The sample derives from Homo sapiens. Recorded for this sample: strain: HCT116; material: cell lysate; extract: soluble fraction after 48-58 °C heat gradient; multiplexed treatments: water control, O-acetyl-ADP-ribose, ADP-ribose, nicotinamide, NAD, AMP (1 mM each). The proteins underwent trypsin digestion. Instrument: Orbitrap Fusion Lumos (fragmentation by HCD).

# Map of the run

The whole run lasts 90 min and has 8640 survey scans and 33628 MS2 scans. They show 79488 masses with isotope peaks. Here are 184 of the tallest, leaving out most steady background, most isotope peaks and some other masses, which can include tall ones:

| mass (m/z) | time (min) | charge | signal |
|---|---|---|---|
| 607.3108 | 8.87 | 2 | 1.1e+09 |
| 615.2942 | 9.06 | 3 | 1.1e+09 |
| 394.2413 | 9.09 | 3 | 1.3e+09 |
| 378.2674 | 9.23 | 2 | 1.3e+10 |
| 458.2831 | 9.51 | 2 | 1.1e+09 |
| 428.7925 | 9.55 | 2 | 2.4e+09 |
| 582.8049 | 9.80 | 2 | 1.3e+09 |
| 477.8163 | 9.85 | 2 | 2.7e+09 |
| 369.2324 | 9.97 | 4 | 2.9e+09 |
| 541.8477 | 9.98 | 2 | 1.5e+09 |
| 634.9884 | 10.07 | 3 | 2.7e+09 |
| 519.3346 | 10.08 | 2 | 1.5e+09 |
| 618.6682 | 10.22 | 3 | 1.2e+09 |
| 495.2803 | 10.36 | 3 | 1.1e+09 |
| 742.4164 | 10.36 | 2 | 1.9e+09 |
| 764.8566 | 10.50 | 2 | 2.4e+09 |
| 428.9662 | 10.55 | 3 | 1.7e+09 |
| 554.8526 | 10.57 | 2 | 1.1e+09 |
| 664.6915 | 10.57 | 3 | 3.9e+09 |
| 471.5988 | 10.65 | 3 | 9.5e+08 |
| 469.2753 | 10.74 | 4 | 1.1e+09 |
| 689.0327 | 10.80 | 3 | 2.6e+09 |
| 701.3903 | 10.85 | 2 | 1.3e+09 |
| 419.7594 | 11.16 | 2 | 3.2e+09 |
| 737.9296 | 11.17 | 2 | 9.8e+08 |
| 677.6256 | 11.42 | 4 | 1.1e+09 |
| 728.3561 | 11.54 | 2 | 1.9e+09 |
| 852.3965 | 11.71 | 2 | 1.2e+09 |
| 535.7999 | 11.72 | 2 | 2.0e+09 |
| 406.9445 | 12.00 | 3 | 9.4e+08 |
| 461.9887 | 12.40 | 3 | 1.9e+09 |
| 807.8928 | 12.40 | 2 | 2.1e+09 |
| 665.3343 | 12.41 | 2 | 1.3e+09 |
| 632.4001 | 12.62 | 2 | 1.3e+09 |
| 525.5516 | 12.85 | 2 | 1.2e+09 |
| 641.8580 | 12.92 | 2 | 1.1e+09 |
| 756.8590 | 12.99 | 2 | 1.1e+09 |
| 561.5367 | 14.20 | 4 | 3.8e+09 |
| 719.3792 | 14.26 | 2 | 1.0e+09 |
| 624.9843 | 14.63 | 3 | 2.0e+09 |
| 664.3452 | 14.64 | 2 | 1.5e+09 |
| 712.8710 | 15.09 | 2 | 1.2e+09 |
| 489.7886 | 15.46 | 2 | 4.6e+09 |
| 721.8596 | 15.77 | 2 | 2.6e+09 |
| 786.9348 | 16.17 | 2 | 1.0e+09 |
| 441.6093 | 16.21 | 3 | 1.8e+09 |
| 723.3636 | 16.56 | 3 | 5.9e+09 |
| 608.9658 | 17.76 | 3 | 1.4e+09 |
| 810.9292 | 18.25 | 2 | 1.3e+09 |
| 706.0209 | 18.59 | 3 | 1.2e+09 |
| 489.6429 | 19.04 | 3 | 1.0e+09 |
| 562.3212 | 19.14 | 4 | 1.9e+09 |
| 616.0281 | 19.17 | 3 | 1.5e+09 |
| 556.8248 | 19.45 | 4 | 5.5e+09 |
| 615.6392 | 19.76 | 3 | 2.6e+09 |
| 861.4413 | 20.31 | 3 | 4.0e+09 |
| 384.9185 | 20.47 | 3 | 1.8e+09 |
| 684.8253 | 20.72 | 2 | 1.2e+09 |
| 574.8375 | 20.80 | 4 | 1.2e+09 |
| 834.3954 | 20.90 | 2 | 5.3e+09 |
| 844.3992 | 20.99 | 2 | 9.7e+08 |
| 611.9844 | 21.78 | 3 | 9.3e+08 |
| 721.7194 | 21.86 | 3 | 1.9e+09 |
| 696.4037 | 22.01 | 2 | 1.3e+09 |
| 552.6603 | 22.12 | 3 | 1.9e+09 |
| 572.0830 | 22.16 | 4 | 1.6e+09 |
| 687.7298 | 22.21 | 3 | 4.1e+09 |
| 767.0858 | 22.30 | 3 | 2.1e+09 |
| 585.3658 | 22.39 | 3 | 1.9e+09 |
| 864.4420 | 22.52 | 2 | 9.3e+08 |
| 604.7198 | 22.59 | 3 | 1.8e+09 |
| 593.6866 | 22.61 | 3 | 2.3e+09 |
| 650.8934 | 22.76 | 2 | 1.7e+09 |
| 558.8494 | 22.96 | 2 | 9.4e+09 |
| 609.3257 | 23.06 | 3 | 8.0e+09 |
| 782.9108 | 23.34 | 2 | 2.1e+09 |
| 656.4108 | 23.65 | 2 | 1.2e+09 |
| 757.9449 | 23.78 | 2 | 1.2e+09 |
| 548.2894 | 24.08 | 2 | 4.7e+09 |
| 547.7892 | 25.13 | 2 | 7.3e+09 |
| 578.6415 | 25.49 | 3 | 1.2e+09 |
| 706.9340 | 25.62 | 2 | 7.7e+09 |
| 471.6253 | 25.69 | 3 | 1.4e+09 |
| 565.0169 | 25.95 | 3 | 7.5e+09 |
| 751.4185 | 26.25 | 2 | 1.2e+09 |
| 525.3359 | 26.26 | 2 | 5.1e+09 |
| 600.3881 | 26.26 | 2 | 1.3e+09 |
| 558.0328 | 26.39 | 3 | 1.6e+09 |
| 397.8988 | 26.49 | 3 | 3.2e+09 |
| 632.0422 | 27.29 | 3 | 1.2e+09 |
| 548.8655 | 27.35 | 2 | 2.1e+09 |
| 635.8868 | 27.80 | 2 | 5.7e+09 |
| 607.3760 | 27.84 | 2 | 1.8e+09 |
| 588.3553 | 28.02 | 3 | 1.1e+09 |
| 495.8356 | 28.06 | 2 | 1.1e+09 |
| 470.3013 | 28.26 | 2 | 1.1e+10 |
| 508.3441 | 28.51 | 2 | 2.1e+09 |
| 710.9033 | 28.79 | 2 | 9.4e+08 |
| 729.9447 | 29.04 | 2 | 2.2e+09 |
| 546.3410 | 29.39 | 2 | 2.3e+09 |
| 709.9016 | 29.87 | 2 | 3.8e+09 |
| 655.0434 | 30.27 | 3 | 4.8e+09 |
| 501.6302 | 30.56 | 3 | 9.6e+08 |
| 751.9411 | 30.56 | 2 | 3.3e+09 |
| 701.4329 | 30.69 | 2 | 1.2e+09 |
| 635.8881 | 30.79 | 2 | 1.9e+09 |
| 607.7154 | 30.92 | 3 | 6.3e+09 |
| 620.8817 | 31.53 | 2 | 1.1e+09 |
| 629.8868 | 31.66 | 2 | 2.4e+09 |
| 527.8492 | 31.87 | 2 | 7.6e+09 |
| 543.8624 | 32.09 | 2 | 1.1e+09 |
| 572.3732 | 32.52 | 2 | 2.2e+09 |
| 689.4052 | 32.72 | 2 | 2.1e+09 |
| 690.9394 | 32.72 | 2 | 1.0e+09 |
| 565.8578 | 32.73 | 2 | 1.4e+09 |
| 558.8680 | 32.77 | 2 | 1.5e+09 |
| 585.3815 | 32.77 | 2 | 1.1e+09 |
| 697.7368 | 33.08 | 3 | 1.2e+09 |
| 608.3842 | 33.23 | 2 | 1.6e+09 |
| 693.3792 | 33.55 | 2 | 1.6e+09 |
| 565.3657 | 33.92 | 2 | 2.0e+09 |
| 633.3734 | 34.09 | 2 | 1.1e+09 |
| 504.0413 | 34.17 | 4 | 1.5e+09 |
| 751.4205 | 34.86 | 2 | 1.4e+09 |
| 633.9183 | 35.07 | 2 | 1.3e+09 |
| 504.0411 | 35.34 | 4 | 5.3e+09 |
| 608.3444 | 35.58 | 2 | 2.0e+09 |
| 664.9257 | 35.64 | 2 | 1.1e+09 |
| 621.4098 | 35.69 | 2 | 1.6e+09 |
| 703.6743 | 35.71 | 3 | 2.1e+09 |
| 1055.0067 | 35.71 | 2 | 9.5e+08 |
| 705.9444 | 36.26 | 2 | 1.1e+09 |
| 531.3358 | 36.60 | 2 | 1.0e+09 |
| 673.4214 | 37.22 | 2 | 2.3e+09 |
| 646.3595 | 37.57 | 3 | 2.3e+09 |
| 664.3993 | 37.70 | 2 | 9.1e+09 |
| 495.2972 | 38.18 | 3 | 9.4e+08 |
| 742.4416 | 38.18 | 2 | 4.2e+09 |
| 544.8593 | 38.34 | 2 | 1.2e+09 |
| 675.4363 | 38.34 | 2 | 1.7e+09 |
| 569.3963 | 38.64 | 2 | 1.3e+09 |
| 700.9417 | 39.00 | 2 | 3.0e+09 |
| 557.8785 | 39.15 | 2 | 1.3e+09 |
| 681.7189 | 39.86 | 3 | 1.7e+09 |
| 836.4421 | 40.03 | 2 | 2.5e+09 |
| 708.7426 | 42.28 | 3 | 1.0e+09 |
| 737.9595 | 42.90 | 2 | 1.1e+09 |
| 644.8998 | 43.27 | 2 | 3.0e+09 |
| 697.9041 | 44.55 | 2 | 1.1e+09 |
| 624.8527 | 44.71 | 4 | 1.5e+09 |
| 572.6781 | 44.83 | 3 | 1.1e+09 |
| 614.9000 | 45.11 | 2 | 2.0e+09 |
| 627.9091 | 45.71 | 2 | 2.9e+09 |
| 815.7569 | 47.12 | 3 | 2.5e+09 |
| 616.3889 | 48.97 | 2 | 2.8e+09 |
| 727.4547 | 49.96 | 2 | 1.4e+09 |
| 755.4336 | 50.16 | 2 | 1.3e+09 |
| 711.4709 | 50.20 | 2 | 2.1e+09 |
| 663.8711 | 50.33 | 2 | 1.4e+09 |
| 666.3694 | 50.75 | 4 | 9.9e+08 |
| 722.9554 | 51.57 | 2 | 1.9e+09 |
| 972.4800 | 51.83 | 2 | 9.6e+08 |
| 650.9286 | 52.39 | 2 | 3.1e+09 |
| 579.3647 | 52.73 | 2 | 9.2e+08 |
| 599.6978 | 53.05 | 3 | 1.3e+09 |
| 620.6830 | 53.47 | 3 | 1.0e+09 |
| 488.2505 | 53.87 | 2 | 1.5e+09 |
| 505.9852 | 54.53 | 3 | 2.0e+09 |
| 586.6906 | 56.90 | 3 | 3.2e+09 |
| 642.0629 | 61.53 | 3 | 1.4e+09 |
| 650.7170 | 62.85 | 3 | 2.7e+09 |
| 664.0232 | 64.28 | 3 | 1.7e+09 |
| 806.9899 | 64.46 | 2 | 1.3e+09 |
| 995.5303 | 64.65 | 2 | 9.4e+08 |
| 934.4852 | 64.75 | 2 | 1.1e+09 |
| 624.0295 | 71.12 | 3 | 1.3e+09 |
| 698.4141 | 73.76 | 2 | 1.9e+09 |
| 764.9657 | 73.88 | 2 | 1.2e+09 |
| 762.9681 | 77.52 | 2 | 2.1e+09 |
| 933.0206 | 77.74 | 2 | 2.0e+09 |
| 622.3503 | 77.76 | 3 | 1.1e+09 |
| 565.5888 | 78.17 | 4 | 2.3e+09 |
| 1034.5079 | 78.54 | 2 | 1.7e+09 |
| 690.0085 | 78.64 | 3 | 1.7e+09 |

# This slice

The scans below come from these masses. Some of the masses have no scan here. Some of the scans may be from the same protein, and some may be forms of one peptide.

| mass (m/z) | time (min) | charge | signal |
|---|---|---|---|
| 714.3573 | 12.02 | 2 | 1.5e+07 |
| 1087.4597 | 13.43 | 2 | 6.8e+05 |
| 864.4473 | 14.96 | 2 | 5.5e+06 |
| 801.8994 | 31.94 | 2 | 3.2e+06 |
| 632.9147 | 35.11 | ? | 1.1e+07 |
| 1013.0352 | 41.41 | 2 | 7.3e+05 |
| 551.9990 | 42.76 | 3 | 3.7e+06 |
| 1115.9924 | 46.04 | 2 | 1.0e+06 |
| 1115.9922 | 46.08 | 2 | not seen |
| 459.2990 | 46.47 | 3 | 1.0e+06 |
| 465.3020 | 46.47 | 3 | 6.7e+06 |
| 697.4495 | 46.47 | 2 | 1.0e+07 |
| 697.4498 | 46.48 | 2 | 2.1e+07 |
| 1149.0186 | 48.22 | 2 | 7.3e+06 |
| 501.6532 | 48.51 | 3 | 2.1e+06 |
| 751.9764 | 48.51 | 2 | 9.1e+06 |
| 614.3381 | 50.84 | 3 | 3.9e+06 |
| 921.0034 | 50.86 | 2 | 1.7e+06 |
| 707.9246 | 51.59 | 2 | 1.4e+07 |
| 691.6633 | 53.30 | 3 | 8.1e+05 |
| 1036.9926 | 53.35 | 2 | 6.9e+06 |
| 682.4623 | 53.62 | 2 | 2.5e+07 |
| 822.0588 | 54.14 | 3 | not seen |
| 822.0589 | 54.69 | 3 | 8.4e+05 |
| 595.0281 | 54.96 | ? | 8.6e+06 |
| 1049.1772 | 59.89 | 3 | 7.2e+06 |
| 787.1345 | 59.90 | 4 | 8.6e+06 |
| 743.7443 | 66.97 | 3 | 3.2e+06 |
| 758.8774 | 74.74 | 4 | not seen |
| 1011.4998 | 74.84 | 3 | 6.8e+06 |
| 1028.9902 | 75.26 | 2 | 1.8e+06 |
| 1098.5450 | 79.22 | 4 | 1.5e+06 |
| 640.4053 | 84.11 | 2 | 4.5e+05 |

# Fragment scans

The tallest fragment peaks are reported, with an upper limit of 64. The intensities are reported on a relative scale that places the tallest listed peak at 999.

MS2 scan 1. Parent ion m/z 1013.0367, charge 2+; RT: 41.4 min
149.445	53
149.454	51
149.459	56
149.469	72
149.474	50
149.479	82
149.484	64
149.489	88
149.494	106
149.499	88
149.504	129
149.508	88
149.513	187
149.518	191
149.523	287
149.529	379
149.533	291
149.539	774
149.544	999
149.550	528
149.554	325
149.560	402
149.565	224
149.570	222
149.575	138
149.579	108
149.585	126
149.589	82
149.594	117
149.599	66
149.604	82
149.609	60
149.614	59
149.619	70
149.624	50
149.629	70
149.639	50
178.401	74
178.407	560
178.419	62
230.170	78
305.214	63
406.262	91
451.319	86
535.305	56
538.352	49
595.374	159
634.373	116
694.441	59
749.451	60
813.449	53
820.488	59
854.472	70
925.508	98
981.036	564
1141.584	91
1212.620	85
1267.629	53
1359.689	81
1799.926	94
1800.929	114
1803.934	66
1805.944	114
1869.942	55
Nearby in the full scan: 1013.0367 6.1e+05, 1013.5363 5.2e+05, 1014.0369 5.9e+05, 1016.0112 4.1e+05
Sequences that fit:
1. (+304.21)-TM(+15.99)LFASEAC(+57.02)VGSK(+304.21) | fairly confident, 90%
From: Lysosomal acid glucosylceramidase (GBA1, P04062)
Assigned peaks: 305.214 intact tag, 406.262 b1, 451.319 y1, 538.352 y2, 595.374 y3, 694.441 y4, 749.451 b4-CH4SO, 813.449 b4, 820.488 b5-CH4SO, 854.472 y5, 925.508 y6, 981.036 parent-CH4SO++, 1141.584 y8, 1212.620 y9, 1267.629 b9-CH4SO, 1359.689 y10

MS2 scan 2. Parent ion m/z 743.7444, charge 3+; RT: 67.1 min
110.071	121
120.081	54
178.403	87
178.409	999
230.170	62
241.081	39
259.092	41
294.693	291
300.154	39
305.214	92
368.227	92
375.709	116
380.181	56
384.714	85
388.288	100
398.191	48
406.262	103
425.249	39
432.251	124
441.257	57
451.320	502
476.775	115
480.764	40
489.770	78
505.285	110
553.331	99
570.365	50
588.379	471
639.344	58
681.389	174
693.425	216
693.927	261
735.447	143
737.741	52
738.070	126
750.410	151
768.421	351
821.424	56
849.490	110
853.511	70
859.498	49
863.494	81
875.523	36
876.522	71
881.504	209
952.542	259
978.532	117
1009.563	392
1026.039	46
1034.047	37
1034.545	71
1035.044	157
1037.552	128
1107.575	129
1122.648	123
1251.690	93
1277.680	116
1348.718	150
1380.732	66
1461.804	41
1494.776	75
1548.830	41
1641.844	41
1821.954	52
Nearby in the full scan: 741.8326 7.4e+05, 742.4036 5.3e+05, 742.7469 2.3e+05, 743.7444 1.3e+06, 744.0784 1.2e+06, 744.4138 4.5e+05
Sequences that fit:
1. (+304.21)-TFQSIAGLEENFHK(+304.21) | confident, 99%
From: Myc box-dependent-interacting protein 1 (BIN1, O00499)
Assigned peaks: 110.071 imm. H, 120.081 imm. F, 241.081 int EE-H2O, 259.092 int EE, 294.693 y2++, 300.154 int GLE, 305.214 intact tag, 368.227 y3++, 406.262 b1, 425.249 y4++, 451.320 y1, 480.764 y5-H2O++, 489.770 y5++, 553.331 b2, 570.365 y2-H2O, 588.379 y2, 639.344 y8++, 681.389 b3, 735.447 y3, 737.741 parent-H2O+++, 738.070 parent-NH3+++, 750.410 b4-H2O, 768.421 b4, 849.490 y4, 853.511 a5, 863.494 b5-H2O, 881.504 b5, 952.542 b6, 978.532 y5, 1009.563 b7, 1107.575 y6, 1122.648 b8, 1251.690 b9, 1277.680 y8, 1348.718 y9, 1380.732 b10, 1461.804 y10, 1494.776 b11, 1548.830 y11, 1641.844 b12

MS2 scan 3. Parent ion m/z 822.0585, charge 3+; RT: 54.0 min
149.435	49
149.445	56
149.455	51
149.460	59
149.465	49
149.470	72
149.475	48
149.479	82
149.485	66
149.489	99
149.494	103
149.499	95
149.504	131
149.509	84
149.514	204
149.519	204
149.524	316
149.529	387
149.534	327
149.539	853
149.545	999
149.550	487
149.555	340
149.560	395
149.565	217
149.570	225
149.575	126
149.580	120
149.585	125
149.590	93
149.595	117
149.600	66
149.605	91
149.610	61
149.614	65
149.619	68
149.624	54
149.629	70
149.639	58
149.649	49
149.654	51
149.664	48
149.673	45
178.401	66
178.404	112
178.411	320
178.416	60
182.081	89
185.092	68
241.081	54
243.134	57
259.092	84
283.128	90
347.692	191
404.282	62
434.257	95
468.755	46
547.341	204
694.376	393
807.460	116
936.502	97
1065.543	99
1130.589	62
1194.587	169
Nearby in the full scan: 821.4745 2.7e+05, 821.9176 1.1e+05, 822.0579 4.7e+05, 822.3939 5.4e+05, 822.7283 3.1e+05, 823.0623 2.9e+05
Sequences that fit:
1. (+304.21)-EIM(+15.99)LEEEPSITSGESQTTY | fairly confident, 90%
From: WD repeat and coiled-coil-containing protein (WDCP, Q9H6R7)
Assigned peaks: 182.081 y1, 283.128 y2, 434.257 b1, 547.341 b2, 694.376 b3, 807.460 b4, 936.502 b5, 1065.543 b6, 1130.589 b7-CH4SO, 1194.587 b7

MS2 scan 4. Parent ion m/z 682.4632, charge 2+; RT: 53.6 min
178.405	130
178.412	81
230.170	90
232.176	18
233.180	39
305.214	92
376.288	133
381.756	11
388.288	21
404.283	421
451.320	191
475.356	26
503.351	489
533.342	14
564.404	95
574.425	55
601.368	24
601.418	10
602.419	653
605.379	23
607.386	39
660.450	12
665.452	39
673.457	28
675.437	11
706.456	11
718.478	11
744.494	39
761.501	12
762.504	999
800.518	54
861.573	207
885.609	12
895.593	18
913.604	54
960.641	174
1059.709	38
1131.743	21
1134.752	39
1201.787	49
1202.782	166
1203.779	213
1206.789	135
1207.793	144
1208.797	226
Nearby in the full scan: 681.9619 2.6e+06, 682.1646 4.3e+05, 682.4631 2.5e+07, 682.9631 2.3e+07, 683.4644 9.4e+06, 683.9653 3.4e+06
Sequences that fit:
1. (+304.21)-VVVPTLK(+304.21) | confident, 99%
From: Rho guanine nucleotide exchange factor 5 (ARHGEF5, Q12774)
Assigned peaks: 305.214 intact tag, 376.288 a1, 381.756 y4++, 404.283 b1, 451.320 y1, 475.356 a2, 503.351 b2, 564.404 y2, 574.425 a3, 602.419 b3, 665.452 y3, 673.457 parent-H2O++, 744.494 y4-H2O, 762.504 y4, 800.518 b5, 861.573 y5, 885.609 a6, 895.593 b6-H2O, 913.604 b6, 960.641 y6

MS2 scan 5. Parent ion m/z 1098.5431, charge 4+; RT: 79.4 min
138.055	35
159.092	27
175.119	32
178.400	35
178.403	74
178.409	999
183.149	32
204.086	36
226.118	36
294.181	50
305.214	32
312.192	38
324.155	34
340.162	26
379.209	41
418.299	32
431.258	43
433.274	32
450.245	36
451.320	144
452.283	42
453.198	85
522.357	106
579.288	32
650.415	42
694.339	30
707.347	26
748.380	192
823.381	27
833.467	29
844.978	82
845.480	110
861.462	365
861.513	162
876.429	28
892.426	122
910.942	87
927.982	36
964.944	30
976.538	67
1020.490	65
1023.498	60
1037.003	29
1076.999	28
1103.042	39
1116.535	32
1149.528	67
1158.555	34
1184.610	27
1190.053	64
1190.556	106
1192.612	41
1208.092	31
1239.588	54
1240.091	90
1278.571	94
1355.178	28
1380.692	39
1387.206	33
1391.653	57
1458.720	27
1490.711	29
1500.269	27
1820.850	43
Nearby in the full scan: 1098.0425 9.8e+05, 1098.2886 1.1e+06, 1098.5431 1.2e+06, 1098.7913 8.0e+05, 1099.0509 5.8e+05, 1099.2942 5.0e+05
Sequences that fit:
1. (+304.21)-QGEELPPEELQESQGLLHPQ(+0.98)EVQVLEEQGQQEAGFR | tentative, 45%
2. (+304.21)-QGEELPPEELQESQGLLHPQEVQ(+0.98)VLEEQGQQEAGFR | doubtful, 15%
3. (+304.21)-QGEELPPEELQ(+0.98)ESQGLLHPQEVQVLEEQGQQEAGFR | doubtful, 10%
4. (+304.21)-QGEELPPEELQESQ(+0.98)GLLHPQEVQVLEEQGQQEAGFR | doubtful, 10%
From: Rho guanine nucleotide exchange factor 5 (ARHGEF5, Q12774)
Assigned peaks under the best match: 175.119 y1, 305.214 intact tag, 324.155 int PPE, 379.209 y3, 433.274 b1, 450.245 y4, 453.198 int PPEE, 579.288 y5, 694.339 int PPEELQ, 707.347 y6, 748.380 b4, 833.467 a5, 861.462 b5, 892.426 y8, 1020.490 y9, 1037.003 y18++, 1149.528 y10, 1184.610 b8, 1278.571 y11, 1387.206 b22++, 1391.653 y12, 1490.711 y13

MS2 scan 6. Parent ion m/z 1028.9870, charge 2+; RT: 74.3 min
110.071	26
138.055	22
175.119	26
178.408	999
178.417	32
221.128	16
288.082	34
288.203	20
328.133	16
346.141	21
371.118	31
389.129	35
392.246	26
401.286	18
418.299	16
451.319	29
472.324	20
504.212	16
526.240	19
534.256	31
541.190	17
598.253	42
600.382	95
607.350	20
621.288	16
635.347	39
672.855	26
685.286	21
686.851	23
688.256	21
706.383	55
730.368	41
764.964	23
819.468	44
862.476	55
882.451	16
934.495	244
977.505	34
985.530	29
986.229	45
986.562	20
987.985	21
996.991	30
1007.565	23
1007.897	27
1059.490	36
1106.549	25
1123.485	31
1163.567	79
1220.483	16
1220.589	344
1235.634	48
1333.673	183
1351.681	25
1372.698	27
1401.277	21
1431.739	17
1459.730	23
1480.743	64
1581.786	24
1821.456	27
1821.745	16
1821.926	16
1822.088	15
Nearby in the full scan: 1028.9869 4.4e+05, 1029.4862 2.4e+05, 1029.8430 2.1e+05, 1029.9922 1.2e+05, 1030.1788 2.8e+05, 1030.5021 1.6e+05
Sequences that fit:
1. (+304.21)-SGWAIDPFGHSPTM(+15.99)AY | confident, 98%
From: Alpha-mannosidase 2 (MAN2A1, Q16706)
Assigned peaks: 110.071 imm. H, 328.133 int PTM(+15.99)-H2O, 346.141 int PTM(+15.99), 392.246 b1, 526.240 int PFGHS, 534.256 y5-CH4SO, 598.253 y5, 607.350 a3, 621.288 y6-CH4SO, 635.347 b3, 685.286 y6, 686.851 b10++, 706.383 b4, 730.368 b11++, 819.468 b5, 934.495 b6, 996.991 parent-CH4SO++, 1059.490 y10-CH4SO, 1123.485 y10, 1235.634 b9, 1372.698 b10, 1431.739 a11, 1459.730 b11

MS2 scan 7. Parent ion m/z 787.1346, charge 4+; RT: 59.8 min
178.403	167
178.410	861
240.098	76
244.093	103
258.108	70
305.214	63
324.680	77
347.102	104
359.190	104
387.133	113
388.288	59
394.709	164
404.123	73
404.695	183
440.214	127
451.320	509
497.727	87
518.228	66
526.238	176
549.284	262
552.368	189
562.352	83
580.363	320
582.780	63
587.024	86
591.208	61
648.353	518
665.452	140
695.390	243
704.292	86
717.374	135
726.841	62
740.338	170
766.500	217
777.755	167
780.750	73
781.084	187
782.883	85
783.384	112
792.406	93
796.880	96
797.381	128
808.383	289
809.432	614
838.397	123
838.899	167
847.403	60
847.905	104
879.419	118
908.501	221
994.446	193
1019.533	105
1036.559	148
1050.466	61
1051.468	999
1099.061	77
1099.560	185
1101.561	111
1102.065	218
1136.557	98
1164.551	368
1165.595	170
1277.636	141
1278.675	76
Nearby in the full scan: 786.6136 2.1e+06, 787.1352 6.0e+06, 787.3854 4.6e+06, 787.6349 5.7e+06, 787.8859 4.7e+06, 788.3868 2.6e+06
Sequences that fit:
1. (+304.21)-EDVC(+57.02)ADGLLGEEQM(+15.99)IEQVNDEK(+304.21) | confident, 99%
From: Rho guanine nucleotide exchange factor 5 (ARHGEF5, Q12774) (or a close relative)
Assigned peaks: 240.098 int EQ-H2O, 244.093 int ADG, 258.108 int EQ, 305.214 intact tag, 347.102 int C(+57.02)AD, 404.123 int C(+57.02)ADG, 451.320 y1, 518.228 int EQM(+15.99)I, 549.284 b2, 562.352 y2-H2O, 580.363 y2, 648.353 b3, 695.390 y3, 782.883 parent-NH3++++, 792.406 y4-NH3, 808.383 b4, 809.432 y4, 879.419 b5, 908.501 y5, 994.446 b6, 1019.533 y6-NH3, 1036.559 y6, 1051.468 b7, 1136.557 a8, 1164.551 b8, 1165.595 y7, 1277.636 b9, 1278.675 y8

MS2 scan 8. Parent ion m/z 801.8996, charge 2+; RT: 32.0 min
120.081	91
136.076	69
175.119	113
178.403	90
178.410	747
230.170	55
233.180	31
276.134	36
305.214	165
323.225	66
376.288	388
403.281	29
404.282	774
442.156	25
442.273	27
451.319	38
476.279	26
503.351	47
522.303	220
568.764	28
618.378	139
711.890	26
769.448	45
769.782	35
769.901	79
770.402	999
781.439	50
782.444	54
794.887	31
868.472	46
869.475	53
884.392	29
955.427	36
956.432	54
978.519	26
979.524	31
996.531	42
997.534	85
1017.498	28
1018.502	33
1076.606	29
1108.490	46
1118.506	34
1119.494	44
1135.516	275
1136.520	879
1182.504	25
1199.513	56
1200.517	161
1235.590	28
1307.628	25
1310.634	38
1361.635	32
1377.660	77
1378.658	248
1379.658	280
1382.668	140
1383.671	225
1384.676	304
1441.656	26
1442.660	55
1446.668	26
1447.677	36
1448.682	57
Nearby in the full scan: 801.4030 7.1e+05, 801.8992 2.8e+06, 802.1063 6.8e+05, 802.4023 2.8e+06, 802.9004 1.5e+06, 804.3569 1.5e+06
Sequences that fit:
1. (+304.21)-VPM(+15.99)ASC(+57.02)DFSIR | confident, 99%
From: Lysosomal acid glucosylceramidase (GBA1, P04062)
Assigned peaks: 120.081 imm. F, 175.119 y1, 305.214 intact tag, 376.288 a1, 404.282 b1, 522.303 y4, 769.901 parent-CH4SO++, 884.392 y7, 955.427 y8, 1017.498 b7-CH4SO, 1018.502 b7-CH4SO iso1, 1135.516 y10-CH4SO, 1199.513 y10

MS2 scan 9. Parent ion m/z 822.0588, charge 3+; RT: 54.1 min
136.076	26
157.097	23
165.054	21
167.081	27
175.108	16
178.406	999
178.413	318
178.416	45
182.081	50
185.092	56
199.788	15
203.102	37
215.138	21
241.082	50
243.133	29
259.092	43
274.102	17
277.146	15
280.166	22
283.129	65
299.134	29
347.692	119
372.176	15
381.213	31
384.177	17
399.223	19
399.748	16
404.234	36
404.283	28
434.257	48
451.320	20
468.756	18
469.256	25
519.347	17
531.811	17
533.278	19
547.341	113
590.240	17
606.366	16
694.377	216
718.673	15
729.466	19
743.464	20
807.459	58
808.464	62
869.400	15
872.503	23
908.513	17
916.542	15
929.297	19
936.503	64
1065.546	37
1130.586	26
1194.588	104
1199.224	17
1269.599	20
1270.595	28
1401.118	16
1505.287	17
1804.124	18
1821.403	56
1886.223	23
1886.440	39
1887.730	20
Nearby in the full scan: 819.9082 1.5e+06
The same precursor as scan 3 and at about the same time. Shared peaks include scan 3's b2, b3, b4, b5, b6, b7, y1 and y2.
Sequences that fit:
1. (+304.21)-EIM(+15.99)LEEEPSITSGESQTTY | confident, 99%
From: WD repeat and coiled-coil-containing protein (WDCP, Q9H6R7)
Assigned peaks: 136.076 imm. Y, 182.081 y1, 274.102 int SGE, 283.129 y2, 372.176 int LEE, 384.177 y3, 399.223 int PSIT, 434.257 b1, 519.347 a2, 547.341 b2, 694.377 b3, 743.464 b4-CH4SO, 807.459 b4, 872.503 b5-CH4SO, 908.513 a5, 936.503 b5, 1065.546 b6, 1130.586 b7-CH4SO, 1194.588 b7

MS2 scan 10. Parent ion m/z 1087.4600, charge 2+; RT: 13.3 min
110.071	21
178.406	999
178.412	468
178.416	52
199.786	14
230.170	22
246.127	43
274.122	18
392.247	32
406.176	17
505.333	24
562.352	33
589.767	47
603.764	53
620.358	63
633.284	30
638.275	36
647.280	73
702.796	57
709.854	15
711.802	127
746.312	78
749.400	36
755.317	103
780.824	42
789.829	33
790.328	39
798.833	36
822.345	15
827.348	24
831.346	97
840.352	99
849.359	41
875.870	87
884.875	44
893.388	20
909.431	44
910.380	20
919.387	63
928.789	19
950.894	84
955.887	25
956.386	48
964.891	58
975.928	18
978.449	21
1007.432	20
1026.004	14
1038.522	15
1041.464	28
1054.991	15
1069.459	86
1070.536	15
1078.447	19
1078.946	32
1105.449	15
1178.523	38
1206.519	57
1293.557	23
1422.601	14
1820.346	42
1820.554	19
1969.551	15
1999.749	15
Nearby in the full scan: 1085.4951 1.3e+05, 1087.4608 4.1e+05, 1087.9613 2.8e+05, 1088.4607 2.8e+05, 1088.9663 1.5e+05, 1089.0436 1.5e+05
Sequences that fit:
1. (+304.21)-SLDEC(+57.02)C(+57.02)HSESSTAC(+57.02)LN | confident, 99%
From: Vitamin D-binding protein (GC, Q3MHN5, Bos taurus), a common contaminant
Assigned peaks: 110.071 imm. H, 392.247 b1, 406.176 y3, 505.333 b2, 620.358 b3, 638.275 b8-H2O++, 647.280 b8++, 702.796 b9-H2O++, 711.802 b9++, 746.312 b10-H2O++, 749.400 b4, 755.317 b10++, 789.829 b11-H2O++, 790.328 b11-H2O++ iso1, 798.833 b11++, 840.352 b12-H2O++, 849.359 b12++, 875.870 b13-H2O++, 884.875 b13++, 909.431 b5, 955.887 b14-H2O++, 956.386 b14-H2O++ iso1, 964.891 b14++, 1041.464 a6, 1069.459 b6, 1078.447 parent-H2O++, 1078.946 parent-NH3++, 1105.449 y10, 1178.523 a7, 1206.519 b7, 1293.557 b8, 1422.601 b9

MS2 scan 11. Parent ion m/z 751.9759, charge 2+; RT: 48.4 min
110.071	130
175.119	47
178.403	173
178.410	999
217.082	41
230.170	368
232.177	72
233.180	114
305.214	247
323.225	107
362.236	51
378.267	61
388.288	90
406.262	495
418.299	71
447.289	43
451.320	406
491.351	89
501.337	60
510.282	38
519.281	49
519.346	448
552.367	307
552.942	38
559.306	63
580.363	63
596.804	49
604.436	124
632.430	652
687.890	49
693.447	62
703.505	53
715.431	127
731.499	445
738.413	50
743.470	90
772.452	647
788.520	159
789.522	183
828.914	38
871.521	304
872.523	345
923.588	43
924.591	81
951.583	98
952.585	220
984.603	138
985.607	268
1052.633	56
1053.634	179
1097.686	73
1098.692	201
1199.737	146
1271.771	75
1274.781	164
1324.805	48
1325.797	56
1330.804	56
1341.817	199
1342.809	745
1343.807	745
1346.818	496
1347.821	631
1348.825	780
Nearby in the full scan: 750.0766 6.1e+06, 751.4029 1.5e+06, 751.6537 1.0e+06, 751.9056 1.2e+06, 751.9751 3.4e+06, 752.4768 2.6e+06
Sequences that fit:
1. (+304.21)-TLLVGYTK(+304.21) | confident, 99%
From: Vitamin D-binding protein (GC, Q3MHN5, Bos taurus), a common contaminant
Assigned peaks: 305.214 intact tag, 378.267 a1, 406.262 b1, 451.320 y1, 491.351 a2, 501.337 b2-H2O, 519.346 b2, 552.367 y2, 604.436 a3, 632.430 b3, 703.505 a4, 715.431 y3, 731.499 b4, 772.452 y4, 788.520 b5, 871.521 y5, 923.588 a6, 951.583 b6, 984.603 y6, 1052.633 b7, 1097.686 y7

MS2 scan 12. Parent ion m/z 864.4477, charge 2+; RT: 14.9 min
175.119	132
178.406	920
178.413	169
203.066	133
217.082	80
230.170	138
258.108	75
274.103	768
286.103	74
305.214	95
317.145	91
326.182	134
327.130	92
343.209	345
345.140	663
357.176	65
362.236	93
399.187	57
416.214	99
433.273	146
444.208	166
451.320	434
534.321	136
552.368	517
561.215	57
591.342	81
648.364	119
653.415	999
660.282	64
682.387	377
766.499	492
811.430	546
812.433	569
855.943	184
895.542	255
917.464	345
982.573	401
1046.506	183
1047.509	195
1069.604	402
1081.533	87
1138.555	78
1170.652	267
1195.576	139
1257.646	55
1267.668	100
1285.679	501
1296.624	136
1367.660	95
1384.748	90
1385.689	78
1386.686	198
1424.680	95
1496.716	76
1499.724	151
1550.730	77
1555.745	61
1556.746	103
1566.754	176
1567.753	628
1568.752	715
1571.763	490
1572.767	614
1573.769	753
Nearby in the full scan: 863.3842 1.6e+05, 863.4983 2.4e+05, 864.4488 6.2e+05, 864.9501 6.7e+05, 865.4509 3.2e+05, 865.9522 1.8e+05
Sequences that fit:
1. (+304.21)-GATGGPGDEPLEPAR | confident, 99%
From: LIM domain-containing protein ajuba (AJUBA, Q96IF1)
Assigned peaks: 175.119 y1, 305.214 intact tag, 326.182 y3-NH3, 343.209 y3, 362.236 b1, 433.273 b2, 534.321 b3, 591.342 b4, 648.364 b5, 682.387 y6, 811.430 y7, 812.433 y7 iso1, 917.464 b8, 1046.506 b9, 1047.509 b9 iso1, 1385.689 b12

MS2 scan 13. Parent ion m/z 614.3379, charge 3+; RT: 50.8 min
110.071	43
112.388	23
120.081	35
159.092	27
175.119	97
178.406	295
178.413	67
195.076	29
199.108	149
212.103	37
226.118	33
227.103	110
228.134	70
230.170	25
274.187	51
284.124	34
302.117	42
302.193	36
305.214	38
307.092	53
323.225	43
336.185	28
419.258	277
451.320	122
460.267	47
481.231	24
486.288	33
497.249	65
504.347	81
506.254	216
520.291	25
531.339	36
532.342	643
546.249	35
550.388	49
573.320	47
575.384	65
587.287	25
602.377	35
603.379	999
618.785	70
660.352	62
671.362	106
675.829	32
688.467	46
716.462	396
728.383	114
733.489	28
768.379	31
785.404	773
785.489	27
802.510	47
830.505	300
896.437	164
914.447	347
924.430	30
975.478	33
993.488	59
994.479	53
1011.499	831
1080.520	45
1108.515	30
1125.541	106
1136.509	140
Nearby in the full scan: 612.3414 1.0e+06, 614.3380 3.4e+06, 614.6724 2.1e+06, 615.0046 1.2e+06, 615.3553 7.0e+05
Sequences that fit:
1. (+304.21)-NLALNPEGGPNWVR | confident, 99%
From: Lysosomal acid glucosylceramidase (GBA1, P04062)
Assigned peaks: 159.092 imm. W, 175.119 y1, 199.108 int PE-CO, 212.103 int NP, 227.103 int PE, 228.134 int LN, 274.187 y2, 284.124 int PEG, 305.214 intact tag, 336.185 y5++, 419.258 b1, 460.267 y3, 497.249 y9-H2O++, 504.347 a2, 506.254 y9++, 532.342 b2, 575.384 a3, 603.379 b3, 671.362 y5, 688.467 a4, 716.462 b4, 728.383 y6, 768.379 y7-NH3, 785.404 y7, 802.510 a5, 830.505 b5, 896.437 y8-H2O, 914.447 y8, 993.488 y9-H2O, 994.479 y9-NH3, 1011.499 y9, 1108.515 y10-NH3, 1125.541 y10

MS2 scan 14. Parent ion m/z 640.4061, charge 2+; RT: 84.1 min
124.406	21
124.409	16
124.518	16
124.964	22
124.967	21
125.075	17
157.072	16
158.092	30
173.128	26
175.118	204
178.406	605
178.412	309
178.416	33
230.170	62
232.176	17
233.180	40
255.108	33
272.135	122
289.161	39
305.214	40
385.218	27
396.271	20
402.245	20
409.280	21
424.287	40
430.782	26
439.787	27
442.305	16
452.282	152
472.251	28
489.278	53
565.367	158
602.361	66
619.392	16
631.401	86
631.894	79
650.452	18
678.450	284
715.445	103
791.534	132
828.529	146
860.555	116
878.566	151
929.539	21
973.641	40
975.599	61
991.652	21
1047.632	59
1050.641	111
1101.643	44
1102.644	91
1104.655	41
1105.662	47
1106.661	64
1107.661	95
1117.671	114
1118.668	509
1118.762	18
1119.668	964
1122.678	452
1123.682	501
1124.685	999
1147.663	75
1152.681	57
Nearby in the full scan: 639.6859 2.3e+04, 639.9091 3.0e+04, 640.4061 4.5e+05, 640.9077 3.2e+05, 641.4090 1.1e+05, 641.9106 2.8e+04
Sequences that fit:
1. (+304.21)-FLLLSINR | confident, 99%
From: Alpha-1,3/1,6-mannosyltransferase ALG2 (ALG2, Q9H553)
Assigned peaks: 158.092 y1-NH3, 175.118 y1, 272.135 y2-NH3, 289.161 y2, 305.214 intact tag, 385.218 y3-NH3, 402.245 y3, 424.287 a1, 452.282 b1, 472.251 y4-NH3, 489.278 y4, 565.367 b2, 602.361 y5, 631.401 parent-H2O++, 631.894 parent-NH3++, 650.452 a3, 678.450 b3, 715.445 y6, 791.534 b4, 828.529 y7, 860.555 b5-H2O, 878.566 b5, 973.641 b6-H2O, 991.652 b6

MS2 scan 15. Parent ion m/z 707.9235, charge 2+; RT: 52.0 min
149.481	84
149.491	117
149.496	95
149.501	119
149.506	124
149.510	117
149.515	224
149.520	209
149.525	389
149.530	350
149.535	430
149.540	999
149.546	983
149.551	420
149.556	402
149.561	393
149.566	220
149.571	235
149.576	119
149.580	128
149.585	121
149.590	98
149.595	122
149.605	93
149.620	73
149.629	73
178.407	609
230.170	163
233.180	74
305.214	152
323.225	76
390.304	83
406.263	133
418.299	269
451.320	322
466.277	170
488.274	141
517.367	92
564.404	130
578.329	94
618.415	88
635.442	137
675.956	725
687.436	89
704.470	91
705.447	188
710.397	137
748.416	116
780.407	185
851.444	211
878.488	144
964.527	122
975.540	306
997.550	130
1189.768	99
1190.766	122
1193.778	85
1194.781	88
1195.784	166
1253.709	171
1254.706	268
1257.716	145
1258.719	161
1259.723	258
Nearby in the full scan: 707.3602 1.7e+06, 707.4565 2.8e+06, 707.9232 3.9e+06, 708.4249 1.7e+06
Sequences that fit:
1. (+304.21)-LC(+57.02)MAALK(+304.21) | fairly confident, 90%
From: Vitamin D-binding protein (GC, Q3MHN5, Bos taurus), a common contaminant
Assigned peaks: 305.214 intact tag, 390.304 a1, 418.299 b1, 451.320 y1, 564.404 y2, 578.329 b2, 618.415 y3-NH3, 635.442 y3, 780.407 b4, 851.444 b5, 964.527 b6, 997.550 y6

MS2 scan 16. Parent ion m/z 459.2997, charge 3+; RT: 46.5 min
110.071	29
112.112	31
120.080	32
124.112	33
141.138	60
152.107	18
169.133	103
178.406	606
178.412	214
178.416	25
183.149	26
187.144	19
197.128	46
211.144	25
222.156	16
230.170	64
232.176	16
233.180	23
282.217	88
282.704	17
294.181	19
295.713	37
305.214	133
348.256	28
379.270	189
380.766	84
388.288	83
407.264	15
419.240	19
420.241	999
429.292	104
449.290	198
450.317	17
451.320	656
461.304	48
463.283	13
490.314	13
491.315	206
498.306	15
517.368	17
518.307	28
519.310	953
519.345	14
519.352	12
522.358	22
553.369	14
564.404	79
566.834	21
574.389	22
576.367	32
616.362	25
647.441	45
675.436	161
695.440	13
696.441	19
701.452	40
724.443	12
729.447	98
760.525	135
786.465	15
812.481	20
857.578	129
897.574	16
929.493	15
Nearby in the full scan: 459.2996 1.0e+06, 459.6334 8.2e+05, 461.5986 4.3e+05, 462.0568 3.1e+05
Sequences that fit:
1. (+304.21)-DVPLT(-18.01)IK(+304.21) | fairly confident, 90%
From: Lysosomal acid glucosylceramidase (GBA1, P04062)
Assigned peaks: 169.133 int VP-CO, 183.149 int PL-CO, 197.128 int VP, 211.144 int PL, 282.704 y2++, 294.181 int PLT(-18.01), 305.214 intact tag, 380.766 y4++, 407.264 int PLT(-18.01)I, 420.241 b1, 429.292 y5++, 451.320 y1, 491.315 a2, 519.310 b2, 564.404 y2, 616.362 b3, 647.441 y3, 701.452 a4, 729.447 b4, 760.525 y4, 812.481 b5, 857.578 y5

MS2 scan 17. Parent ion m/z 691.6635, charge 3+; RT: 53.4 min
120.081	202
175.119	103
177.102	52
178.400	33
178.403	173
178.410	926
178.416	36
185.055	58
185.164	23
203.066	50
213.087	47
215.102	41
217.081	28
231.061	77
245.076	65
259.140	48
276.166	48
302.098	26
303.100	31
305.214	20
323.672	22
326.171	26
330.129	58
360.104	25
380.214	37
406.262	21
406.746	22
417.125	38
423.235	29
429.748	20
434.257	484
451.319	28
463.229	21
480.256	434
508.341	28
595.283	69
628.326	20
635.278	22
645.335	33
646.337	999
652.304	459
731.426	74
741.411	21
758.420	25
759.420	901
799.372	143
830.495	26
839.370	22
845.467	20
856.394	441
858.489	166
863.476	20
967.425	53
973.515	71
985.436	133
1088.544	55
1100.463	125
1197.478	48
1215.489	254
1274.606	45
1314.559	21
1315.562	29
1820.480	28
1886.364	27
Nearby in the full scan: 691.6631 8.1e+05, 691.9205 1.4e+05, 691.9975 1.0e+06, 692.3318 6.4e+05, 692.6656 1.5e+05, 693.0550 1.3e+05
Sequences that fit:
1. (+304.21)-EPDLVDDEGFGDGFTR | confident, 99%
From: 2-oxoglutarate and iron-dependent oxygenase domain-containing protein 2 (OGFOD2, Q6N063)
Assigned peaks: 120.081 imm. F, 175.119 y1, 203.066 int DD-CO, 213.087 int PD, 215.102 int VD, 217.081 int DE-CO, 231.061 int DD, 245.076 int DE, 259.140 y2-NH3, 276.166 y2, 302.098 int DEG, 305.214 intact tag, 326.171 int PDL, 330.129 int VDD, 360.104 int DDE, 406.262 a1, 417.125 int DDEG, 423.235 y3, 434.257 b1, 463.229 y4-NH3, 480.256 y4, 595.283 y5, 628.326 b3-H2O, 635.278 y6-NH3, 646.337 b3, 652.304 y6, 731.426 a4, 741.411 b4-H2O, 759.420 b4, 799.372 y7, 830.495 a5, 839.370 y8-NH3, 856.394 y8, 858.489 b5, 967.425 y9-H2O, 973.515 b6, 985.436 y9, 1088.544 b7, 1100.463 y10, 1197.478 y11-H2O, 1215.489 y11, 1274.606 b9, 1314.559 y12, 1315.562 y12 iso1

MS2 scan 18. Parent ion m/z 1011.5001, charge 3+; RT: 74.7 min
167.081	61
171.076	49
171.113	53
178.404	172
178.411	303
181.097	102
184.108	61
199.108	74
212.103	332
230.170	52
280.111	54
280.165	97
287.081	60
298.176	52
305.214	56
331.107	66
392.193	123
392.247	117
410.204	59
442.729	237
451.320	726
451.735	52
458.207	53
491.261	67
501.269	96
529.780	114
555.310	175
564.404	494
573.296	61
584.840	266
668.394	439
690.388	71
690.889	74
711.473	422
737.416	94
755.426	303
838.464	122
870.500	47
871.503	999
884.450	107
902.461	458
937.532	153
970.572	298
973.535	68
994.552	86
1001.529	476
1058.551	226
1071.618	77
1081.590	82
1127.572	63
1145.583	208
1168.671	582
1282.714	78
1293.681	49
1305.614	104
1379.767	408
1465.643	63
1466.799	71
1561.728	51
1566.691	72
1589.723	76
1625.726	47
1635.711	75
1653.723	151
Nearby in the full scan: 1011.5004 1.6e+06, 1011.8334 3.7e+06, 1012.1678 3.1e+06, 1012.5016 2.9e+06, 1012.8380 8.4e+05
Sequences that fit:
1. (+304.21)-SYLSM(+15.99)VGSC(+57.02)C(+57.02)TSPNPTVC(+57.02)FLK(+304.21) | confident, 99%
From: Vitamin D-binding protein (GC, Q3MHN5, Bos taurus), a common contaminant
Assigned peaks: 171.113 int PT-CO, 181.097 int PT-H2O, 184.108 int PN-CO, 199.108 int PT, 212.103 int PN, 280.165 int PTV-H2O, 298.176 int PTV, 305.214 intact tag, 392.247 b1, 410.204 int PNPT, 451.320 y1, 458.207 int PTVC(+57.02), 555.310 b2, 564.404 y2, 584.840 y7++, 668.394 b3, 690.388 y9++, 690.889 y9++ iso1, 711.473 y3, 737.416 b4-H2O, 755.426 b4, 838.464 b5-CH4SO, 871.503 y4, 884.450 b5-H2O, 902.461 b5, 937.532 b6-CH4SO, 970.572 y5, 973.535 a6, 994.552 b7-CH4SO, 1001.529 b6, 1058.551 b7, 1071.618 y6, 1081.590 b8-CH4SO, 1127.572 b8-H2O, 1145.583 b8, 1168.671 y7, 1282.714 y8, 1305.614 b9, 1379.767 y9, 1465.643 b10, 1466.799 y10, 1566.691 b11, 1589.723 b12-CH4SO, 1625.726 a12, 1635.711 b12-H2O, 1653.723 b12

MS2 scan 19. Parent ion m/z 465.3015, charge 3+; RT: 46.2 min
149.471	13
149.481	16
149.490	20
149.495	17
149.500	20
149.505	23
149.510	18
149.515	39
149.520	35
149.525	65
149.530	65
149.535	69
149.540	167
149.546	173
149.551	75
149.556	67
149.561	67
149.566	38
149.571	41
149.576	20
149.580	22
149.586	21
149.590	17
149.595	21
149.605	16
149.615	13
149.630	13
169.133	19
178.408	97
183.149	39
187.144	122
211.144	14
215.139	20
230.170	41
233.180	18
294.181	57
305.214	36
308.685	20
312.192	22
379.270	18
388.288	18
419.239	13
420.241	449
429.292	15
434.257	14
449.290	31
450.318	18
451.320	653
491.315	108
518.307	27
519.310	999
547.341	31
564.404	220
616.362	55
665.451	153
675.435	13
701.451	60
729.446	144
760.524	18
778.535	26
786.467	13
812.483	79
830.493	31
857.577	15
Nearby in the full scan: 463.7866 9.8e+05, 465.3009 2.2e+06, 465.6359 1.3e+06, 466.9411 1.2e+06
Compared with scan 16, this peptide measures about 18.01 Da heavier. The peaks in common include that scan's b1, b2, b3, b4, y1 and y2. Moved by the same mass: that scan's b5 to 830.493, y3 to 665.451, y4 to 778.535.
Sequences that fit:
1. (+304.21)-DVPLTIK(+304.21) | confident, 99%
From: Lysosomal acid glucosylceramidase (GBA1, P04062)
Assigned peaks: 183.149 int PL-CO, 187.144 int LT-CO, 211.144 int PL, 215.139 int LT, 294.181 int PLT-H2O, 305.214 intact tag, 312.192 int PLT, 420.241 b1, 429.292 y5-H2O++, 451.320 y1, 491.315 a2, 519.310 b2, 564.404 y2, 616.362 b3, 665.451 y3, 701.451 a4, 729.446 b4, 760.524 y4-H2O, 778.535 y4, 812.483 b5-H2O, 830.493 b5, 857.577 y5-H2O

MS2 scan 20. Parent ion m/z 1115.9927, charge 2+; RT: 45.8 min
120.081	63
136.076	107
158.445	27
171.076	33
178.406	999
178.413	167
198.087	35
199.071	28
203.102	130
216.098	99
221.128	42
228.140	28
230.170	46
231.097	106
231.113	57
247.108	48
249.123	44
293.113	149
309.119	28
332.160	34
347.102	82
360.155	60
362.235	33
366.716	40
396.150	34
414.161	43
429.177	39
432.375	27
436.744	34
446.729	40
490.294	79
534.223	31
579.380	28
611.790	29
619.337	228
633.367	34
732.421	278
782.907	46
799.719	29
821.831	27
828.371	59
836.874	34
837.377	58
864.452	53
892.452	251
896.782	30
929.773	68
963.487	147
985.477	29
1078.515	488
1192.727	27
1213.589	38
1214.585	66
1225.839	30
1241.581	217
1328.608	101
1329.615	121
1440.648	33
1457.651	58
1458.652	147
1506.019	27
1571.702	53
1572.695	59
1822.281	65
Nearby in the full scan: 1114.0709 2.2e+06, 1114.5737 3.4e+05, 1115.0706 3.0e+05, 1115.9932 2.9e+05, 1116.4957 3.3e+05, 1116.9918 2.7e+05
Sequences that fit:
1. (+304.21)-GQELC(+57.02)ADYSENTFTEY | confident, 99%
From: Vitamin D-binding protein (GC, Q3MHN5, Bos taurus), a common contaminant
Assigned peaks: 120.081 imm. F, 136.076 imm. Y, 293.113 y2-H2O, 347.102 int C(+57.02)AD, 362.235 b1, 490.294 b2, 619.337 b3, 732.421 b4, 864.452 a5, 892.452 b5, 963.487 b6, 1078.515 b7, 1213.589 a8, 1241.581 b8, 1328.608 b9, 1329.615 b9 iso1, 1457.651 b10, 1571.702 b11, 1572.695 b11 iso1

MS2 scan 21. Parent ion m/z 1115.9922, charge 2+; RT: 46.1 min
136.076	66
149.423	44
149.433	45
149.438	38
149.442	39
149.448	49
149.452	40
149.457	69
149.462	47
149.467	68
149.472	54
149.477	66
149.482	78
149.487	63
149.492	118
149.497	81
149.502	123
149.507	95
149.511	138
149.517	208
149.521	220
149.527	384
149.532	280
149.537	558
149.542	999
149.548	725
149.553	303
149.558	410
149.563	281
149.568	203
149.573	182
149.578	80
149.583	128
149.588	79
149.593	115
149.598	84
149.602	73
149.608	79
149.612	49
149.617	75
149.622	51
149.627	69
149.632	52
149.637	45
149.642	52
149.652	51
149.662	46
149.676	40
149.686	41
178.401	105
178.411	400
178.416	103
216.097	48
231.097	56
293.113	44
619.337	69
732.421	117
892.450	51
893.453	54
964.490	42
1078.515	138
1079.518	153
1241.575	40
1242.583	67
Same precursor as scan 20 and at about the same time. Recurring here: scan 20's b3, b4, b5, b7 and b8.
Sequences that fit:
1. (+304.21)-GQELC(+57.02)ADYSENTFTEY | leaning, 65%
From: Vitamin D-binding protein (GC, Q3MHN5, Bos taurus), a common contaminant, if the peptide is right
Assigned peaks: 136.076 imm. Y, 293.113 y2-H2O, 619.337 b3, 732.421 b4, 892.450 b5, 893.453 b5 iso1, 1078.515 b7, 1079.518 b7 iso1, 1241.575 b8

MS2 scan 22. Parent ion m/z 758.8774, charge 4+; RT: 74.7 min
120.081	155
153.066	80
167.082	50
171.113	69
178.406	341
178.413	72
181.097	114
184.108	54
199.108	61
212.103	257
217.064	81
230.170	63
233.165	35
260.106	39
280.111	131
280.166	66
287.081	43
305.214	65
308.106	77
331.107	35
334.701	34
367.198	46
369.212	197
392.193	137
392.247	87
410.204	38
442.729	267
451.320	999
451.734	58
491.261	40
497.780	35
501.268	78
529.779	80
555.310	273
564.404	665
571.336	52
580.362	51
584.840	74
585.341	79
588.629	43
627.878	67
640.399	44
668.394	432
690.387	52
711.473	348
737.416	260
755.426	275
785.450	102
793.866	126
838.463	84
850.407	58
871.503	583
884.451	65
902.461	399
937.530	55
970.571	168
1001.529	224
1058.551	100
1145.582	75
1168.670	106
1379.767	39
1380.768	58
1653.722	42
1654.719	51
The same neutral mass as scan 18, at another charge and at about the same time. The peaks in common include scan 18's y2, y3, y4, y5, y7, y7++, y9 and y9++.
Sequences that fit:
1. (+304.21)-SYLSM(+15.99)VGSC(+57.02)C(+57.02)TSPNPTVC(+57.02)FLK(+304.21) | confident, 99%
From: Vitamin D-binding protein (GC, Q3MHN5, Bos taurus), a common contaminant
Assigned peaks: 120.081 imm. F, 171.113 int PT-CO, 181.097 int PT-H2O, 184.108 int PN-CO, 199.108 int PT, 212.103 int PN, 260.106 int VC(+57.02), 280.111 int C(+57.02)F-CO, 305.214 intact tag, 308.106 int C(+57.02)F, 392.247 b1, 410.204 int PNPT, 451.320 y1, 555.310 b2, 564.404 y2, 584.840 y7++, 585.341 y7++ iso1, 640.399 a3, 668.394 b3, 690.387 y9++, 711.473 y3, 737.416 b4-H2O, 755.426 b4, 838.463 b5-CH4SO, 871.503 y4, 884.451 b5-H2O, 902.461 b5, 937.530 b6-CH4SO, 970.571 y5, 1001.529 b6, 1058.551 b7, 1145.582 b8, 1168.670 y7, 1379.767 y9, 1380.768 y9 iso1, 1653.722 b12, 1654.719 b12 iso1

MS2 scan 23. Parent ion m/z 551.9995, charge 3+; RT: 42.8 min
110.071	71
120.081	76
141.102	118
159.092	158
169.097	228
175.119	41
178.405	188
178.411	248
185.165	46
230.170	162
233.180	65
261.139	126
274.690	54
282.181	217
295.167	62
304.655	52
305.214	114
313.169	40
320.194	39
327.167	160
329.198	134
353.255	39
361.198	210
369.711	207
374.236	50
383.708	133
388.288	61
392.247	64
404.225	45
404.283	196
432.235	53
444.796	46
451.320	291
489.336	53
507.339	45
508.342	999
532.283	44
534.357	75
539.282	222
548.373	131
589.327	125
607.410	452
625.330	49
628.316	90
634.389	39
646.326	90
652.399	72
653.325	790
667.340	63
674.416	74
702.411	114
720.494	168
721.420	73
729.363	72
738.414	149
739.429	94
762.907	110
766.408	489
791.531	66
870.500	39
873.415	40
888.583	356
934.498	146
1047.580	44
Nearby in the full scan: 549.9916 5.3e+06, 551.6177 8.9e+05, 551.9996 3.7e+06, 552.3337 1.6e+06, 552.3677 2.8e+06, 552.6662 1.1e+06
Sequences that fit:
1. (+304.21)-SM(+15.99)NIPALVGK(+304.21) | confident, 99%
From: Serine palmitoyltransferase 2 (SPTLC2, O15270) (or a close relative)
Assigned peaks: 141.102 int PA-CO, 169.097 int PA, 282.181 int IPA, 305.214 intact tag, 392.247 b1, 444.796 y6++, 451.320 y1, 508.342 y2, 539.282 b2, 589.327 b3-CH4SO, 607.410 y3, 625.330 a3, 653.325 b3, 702.411 b4-CH4SO, 720.494 y4, 738.414 a4, 766.408 b4, 791.531 y5, 870.500 b6-CH4SO, 888.583 y6, 934.498 b6, 1047.580 b7

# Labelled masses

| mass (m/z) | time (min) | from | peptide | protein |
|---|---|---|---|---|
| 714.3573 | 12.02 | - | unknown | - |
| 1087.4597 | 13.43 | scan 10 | (+304.21)-SLDEC(+57.02)C(+57.02)HSESSTAC(+57.02)LN | GC of Bos taurus, a contaminant |
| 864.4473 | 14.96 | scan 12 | (+304.21)-GATGGPGDEPLEPAR | AJUBA |
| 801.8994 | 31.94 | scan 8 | (+304.21)-VPM(+15.99)ASC(+57.02)DFSIR | GBA1 |
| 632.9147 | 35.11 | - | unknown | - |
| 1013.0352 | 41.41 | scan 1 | (+304.21)-TM(+15.99)LFASEAC(+57.02)VGSK(+304.21) | GBA1 |
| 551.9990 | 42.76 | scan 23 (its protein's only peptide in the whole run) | (+304.21)-SM(+15.99)NIPALVGK(+304.21) | SPTLC2 (or a close relative) (rests on one peptide) |
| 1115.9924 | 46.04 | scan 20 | (+304.21)-GQELC(+57.02)ADYSENTFTEY | GC of Bos taurus, a contaminant |
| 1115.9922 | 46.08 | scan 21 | (+304.21)-GQELC(+57.02)ADYSENTFTEY (uncertain) | GC of Bos taurus, a contaminant, if the peptide is right |
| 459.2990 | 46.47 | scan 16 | (+304.21)-DVPLT(-18.01)IK(+304.21) | GBA1 |
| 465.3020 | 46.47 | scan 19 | (+304.21)-DVPLTIK(+304.21) | GBA1 |
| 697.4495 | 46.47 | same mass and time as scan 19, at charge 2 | (+304.21)-DVPLTIK(+304.21) | GBA1 |
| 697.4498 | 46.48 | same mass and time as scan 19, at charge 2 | (+304.21)-DVPLTIK(+304.21) | GBA1 |
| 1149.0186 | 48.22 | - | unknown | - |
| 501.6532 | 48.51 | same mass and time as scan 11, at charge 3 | (+304.21)-TLLVGYTK(+304.21) | GC of Bos taurus, a contaminant |
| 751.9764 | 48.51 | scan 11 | (+304.21)-TLLVGYTK(+304.21) | GC of Bos taurus, a contaminant |
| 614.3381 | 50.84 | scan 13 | (+304.21)-NLALNPEGGPNWVR | GBA1 |
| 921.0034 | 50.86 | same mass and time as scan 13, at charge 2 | (+304.21)-NLALNPEGGPNWVR | GBA1 |
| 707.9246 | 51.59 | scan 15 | (+304.21)-LC(+57.02)MAALK(+304.21) | GC of Bos taurus, a contaminant |
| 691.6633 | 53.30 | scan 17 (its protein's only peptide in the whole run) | (+304.21)-EPDLVDDEGFGDGFTR | OGFOD2 (rests on one peptide) |
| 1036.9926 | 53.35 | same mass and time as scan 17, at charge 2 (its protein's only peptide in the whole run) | (+304.21)-EPDLVDDEGFGDGFTR | OGFOD2 (rests on one peptide) |
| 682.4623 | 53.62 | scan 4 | (+304.21)-VVVPTLK(+304.21) | ARHGEF5 |
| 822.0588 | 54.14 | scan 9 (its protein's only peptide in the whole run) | (+304.21)-EIM(+15.99)LEEEPSITSGESQTTY | WDCP (rests on one peptide) |
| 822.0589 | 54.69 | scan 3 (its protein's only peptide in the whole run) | (+304.21)-EIM(+15.99)LEEEPSITSGESQTTY | WDCP (rests on one peptide) |
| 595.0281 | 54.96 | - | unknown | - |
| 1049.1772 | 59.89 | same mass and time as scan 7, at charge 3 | (+304.21)-EDVC(+57.02)ADGLLGEEQM(+15.99)IEQVNDEK(+304.21) | ARHGEF5 (or a close relative) |
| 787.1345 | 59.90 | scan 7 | (+304.21)-EDVC(+57.02)ADGLLGEEQM(+15.99)IEQVNDEK(+304.21) | ARHGEF5 (or a close relative) |
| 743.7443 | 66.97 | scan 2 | (+304.21)-TFQSIAGLEENFHK(+304.21) | BIN1 |
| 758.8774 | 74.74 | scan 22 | (+304.21)-SYLSM(+15.99)VGSC(+57.02)C(+57.02)TSPNPTVC(+57.02)FLK(+304.21) | GC of Bos taurus, a contaminant |
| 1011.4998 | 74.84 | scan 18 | (+304.21)-SYLSM(+15.99)VGSC(+57.02)C(+57.02)TSPNPTVC(+57.02)FLK(+304.21) | GC of Bos taurus, a contaminant |
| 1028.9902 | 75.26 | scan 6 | (+304.21)-SGWAIDPFGHSPTM(+15.99)AY | MAN2A1 |
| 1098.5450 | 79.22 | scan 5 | (+304.21)-QGEELPPEELQESQGLLHPQ(+0.98)EVQVLEEQGQQEAGFR (uncertain) | ARHGEF5 |
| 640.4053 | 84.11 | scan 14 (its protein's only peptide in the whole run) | (+304.21)-FLLLSINR | ALG2 (rests on one peptide) |

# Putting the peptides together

- Scans 1, 8, 13, 16 and 19: 4 peptides of Lysosomal acid glucosylceramidase (GBA1, P04062). These scans cover residues 160-170, 373-385, 421-434 and 506-512 of its 536 residues.
- Scans 4, 5 and 7: 3 peptides of Rho guanine nucleotide exchange factor 5 (ARHGEF5, Q12774). These scans cover residues 206-241, 248-269 and 748-754 of its 1597 residues. 1 of the peptides could also come from a close relative.
- Scans 10, 11, 15, 18, 20 and 22: 5 peptides of Vitamin D-binding protein (GC, Q3MHN5, Bos taurus), a common contaminant. These scans cover residues 121-127, 173-201, 370-385 and 402-417 of its 474 residues. Scan 21 may belong here too.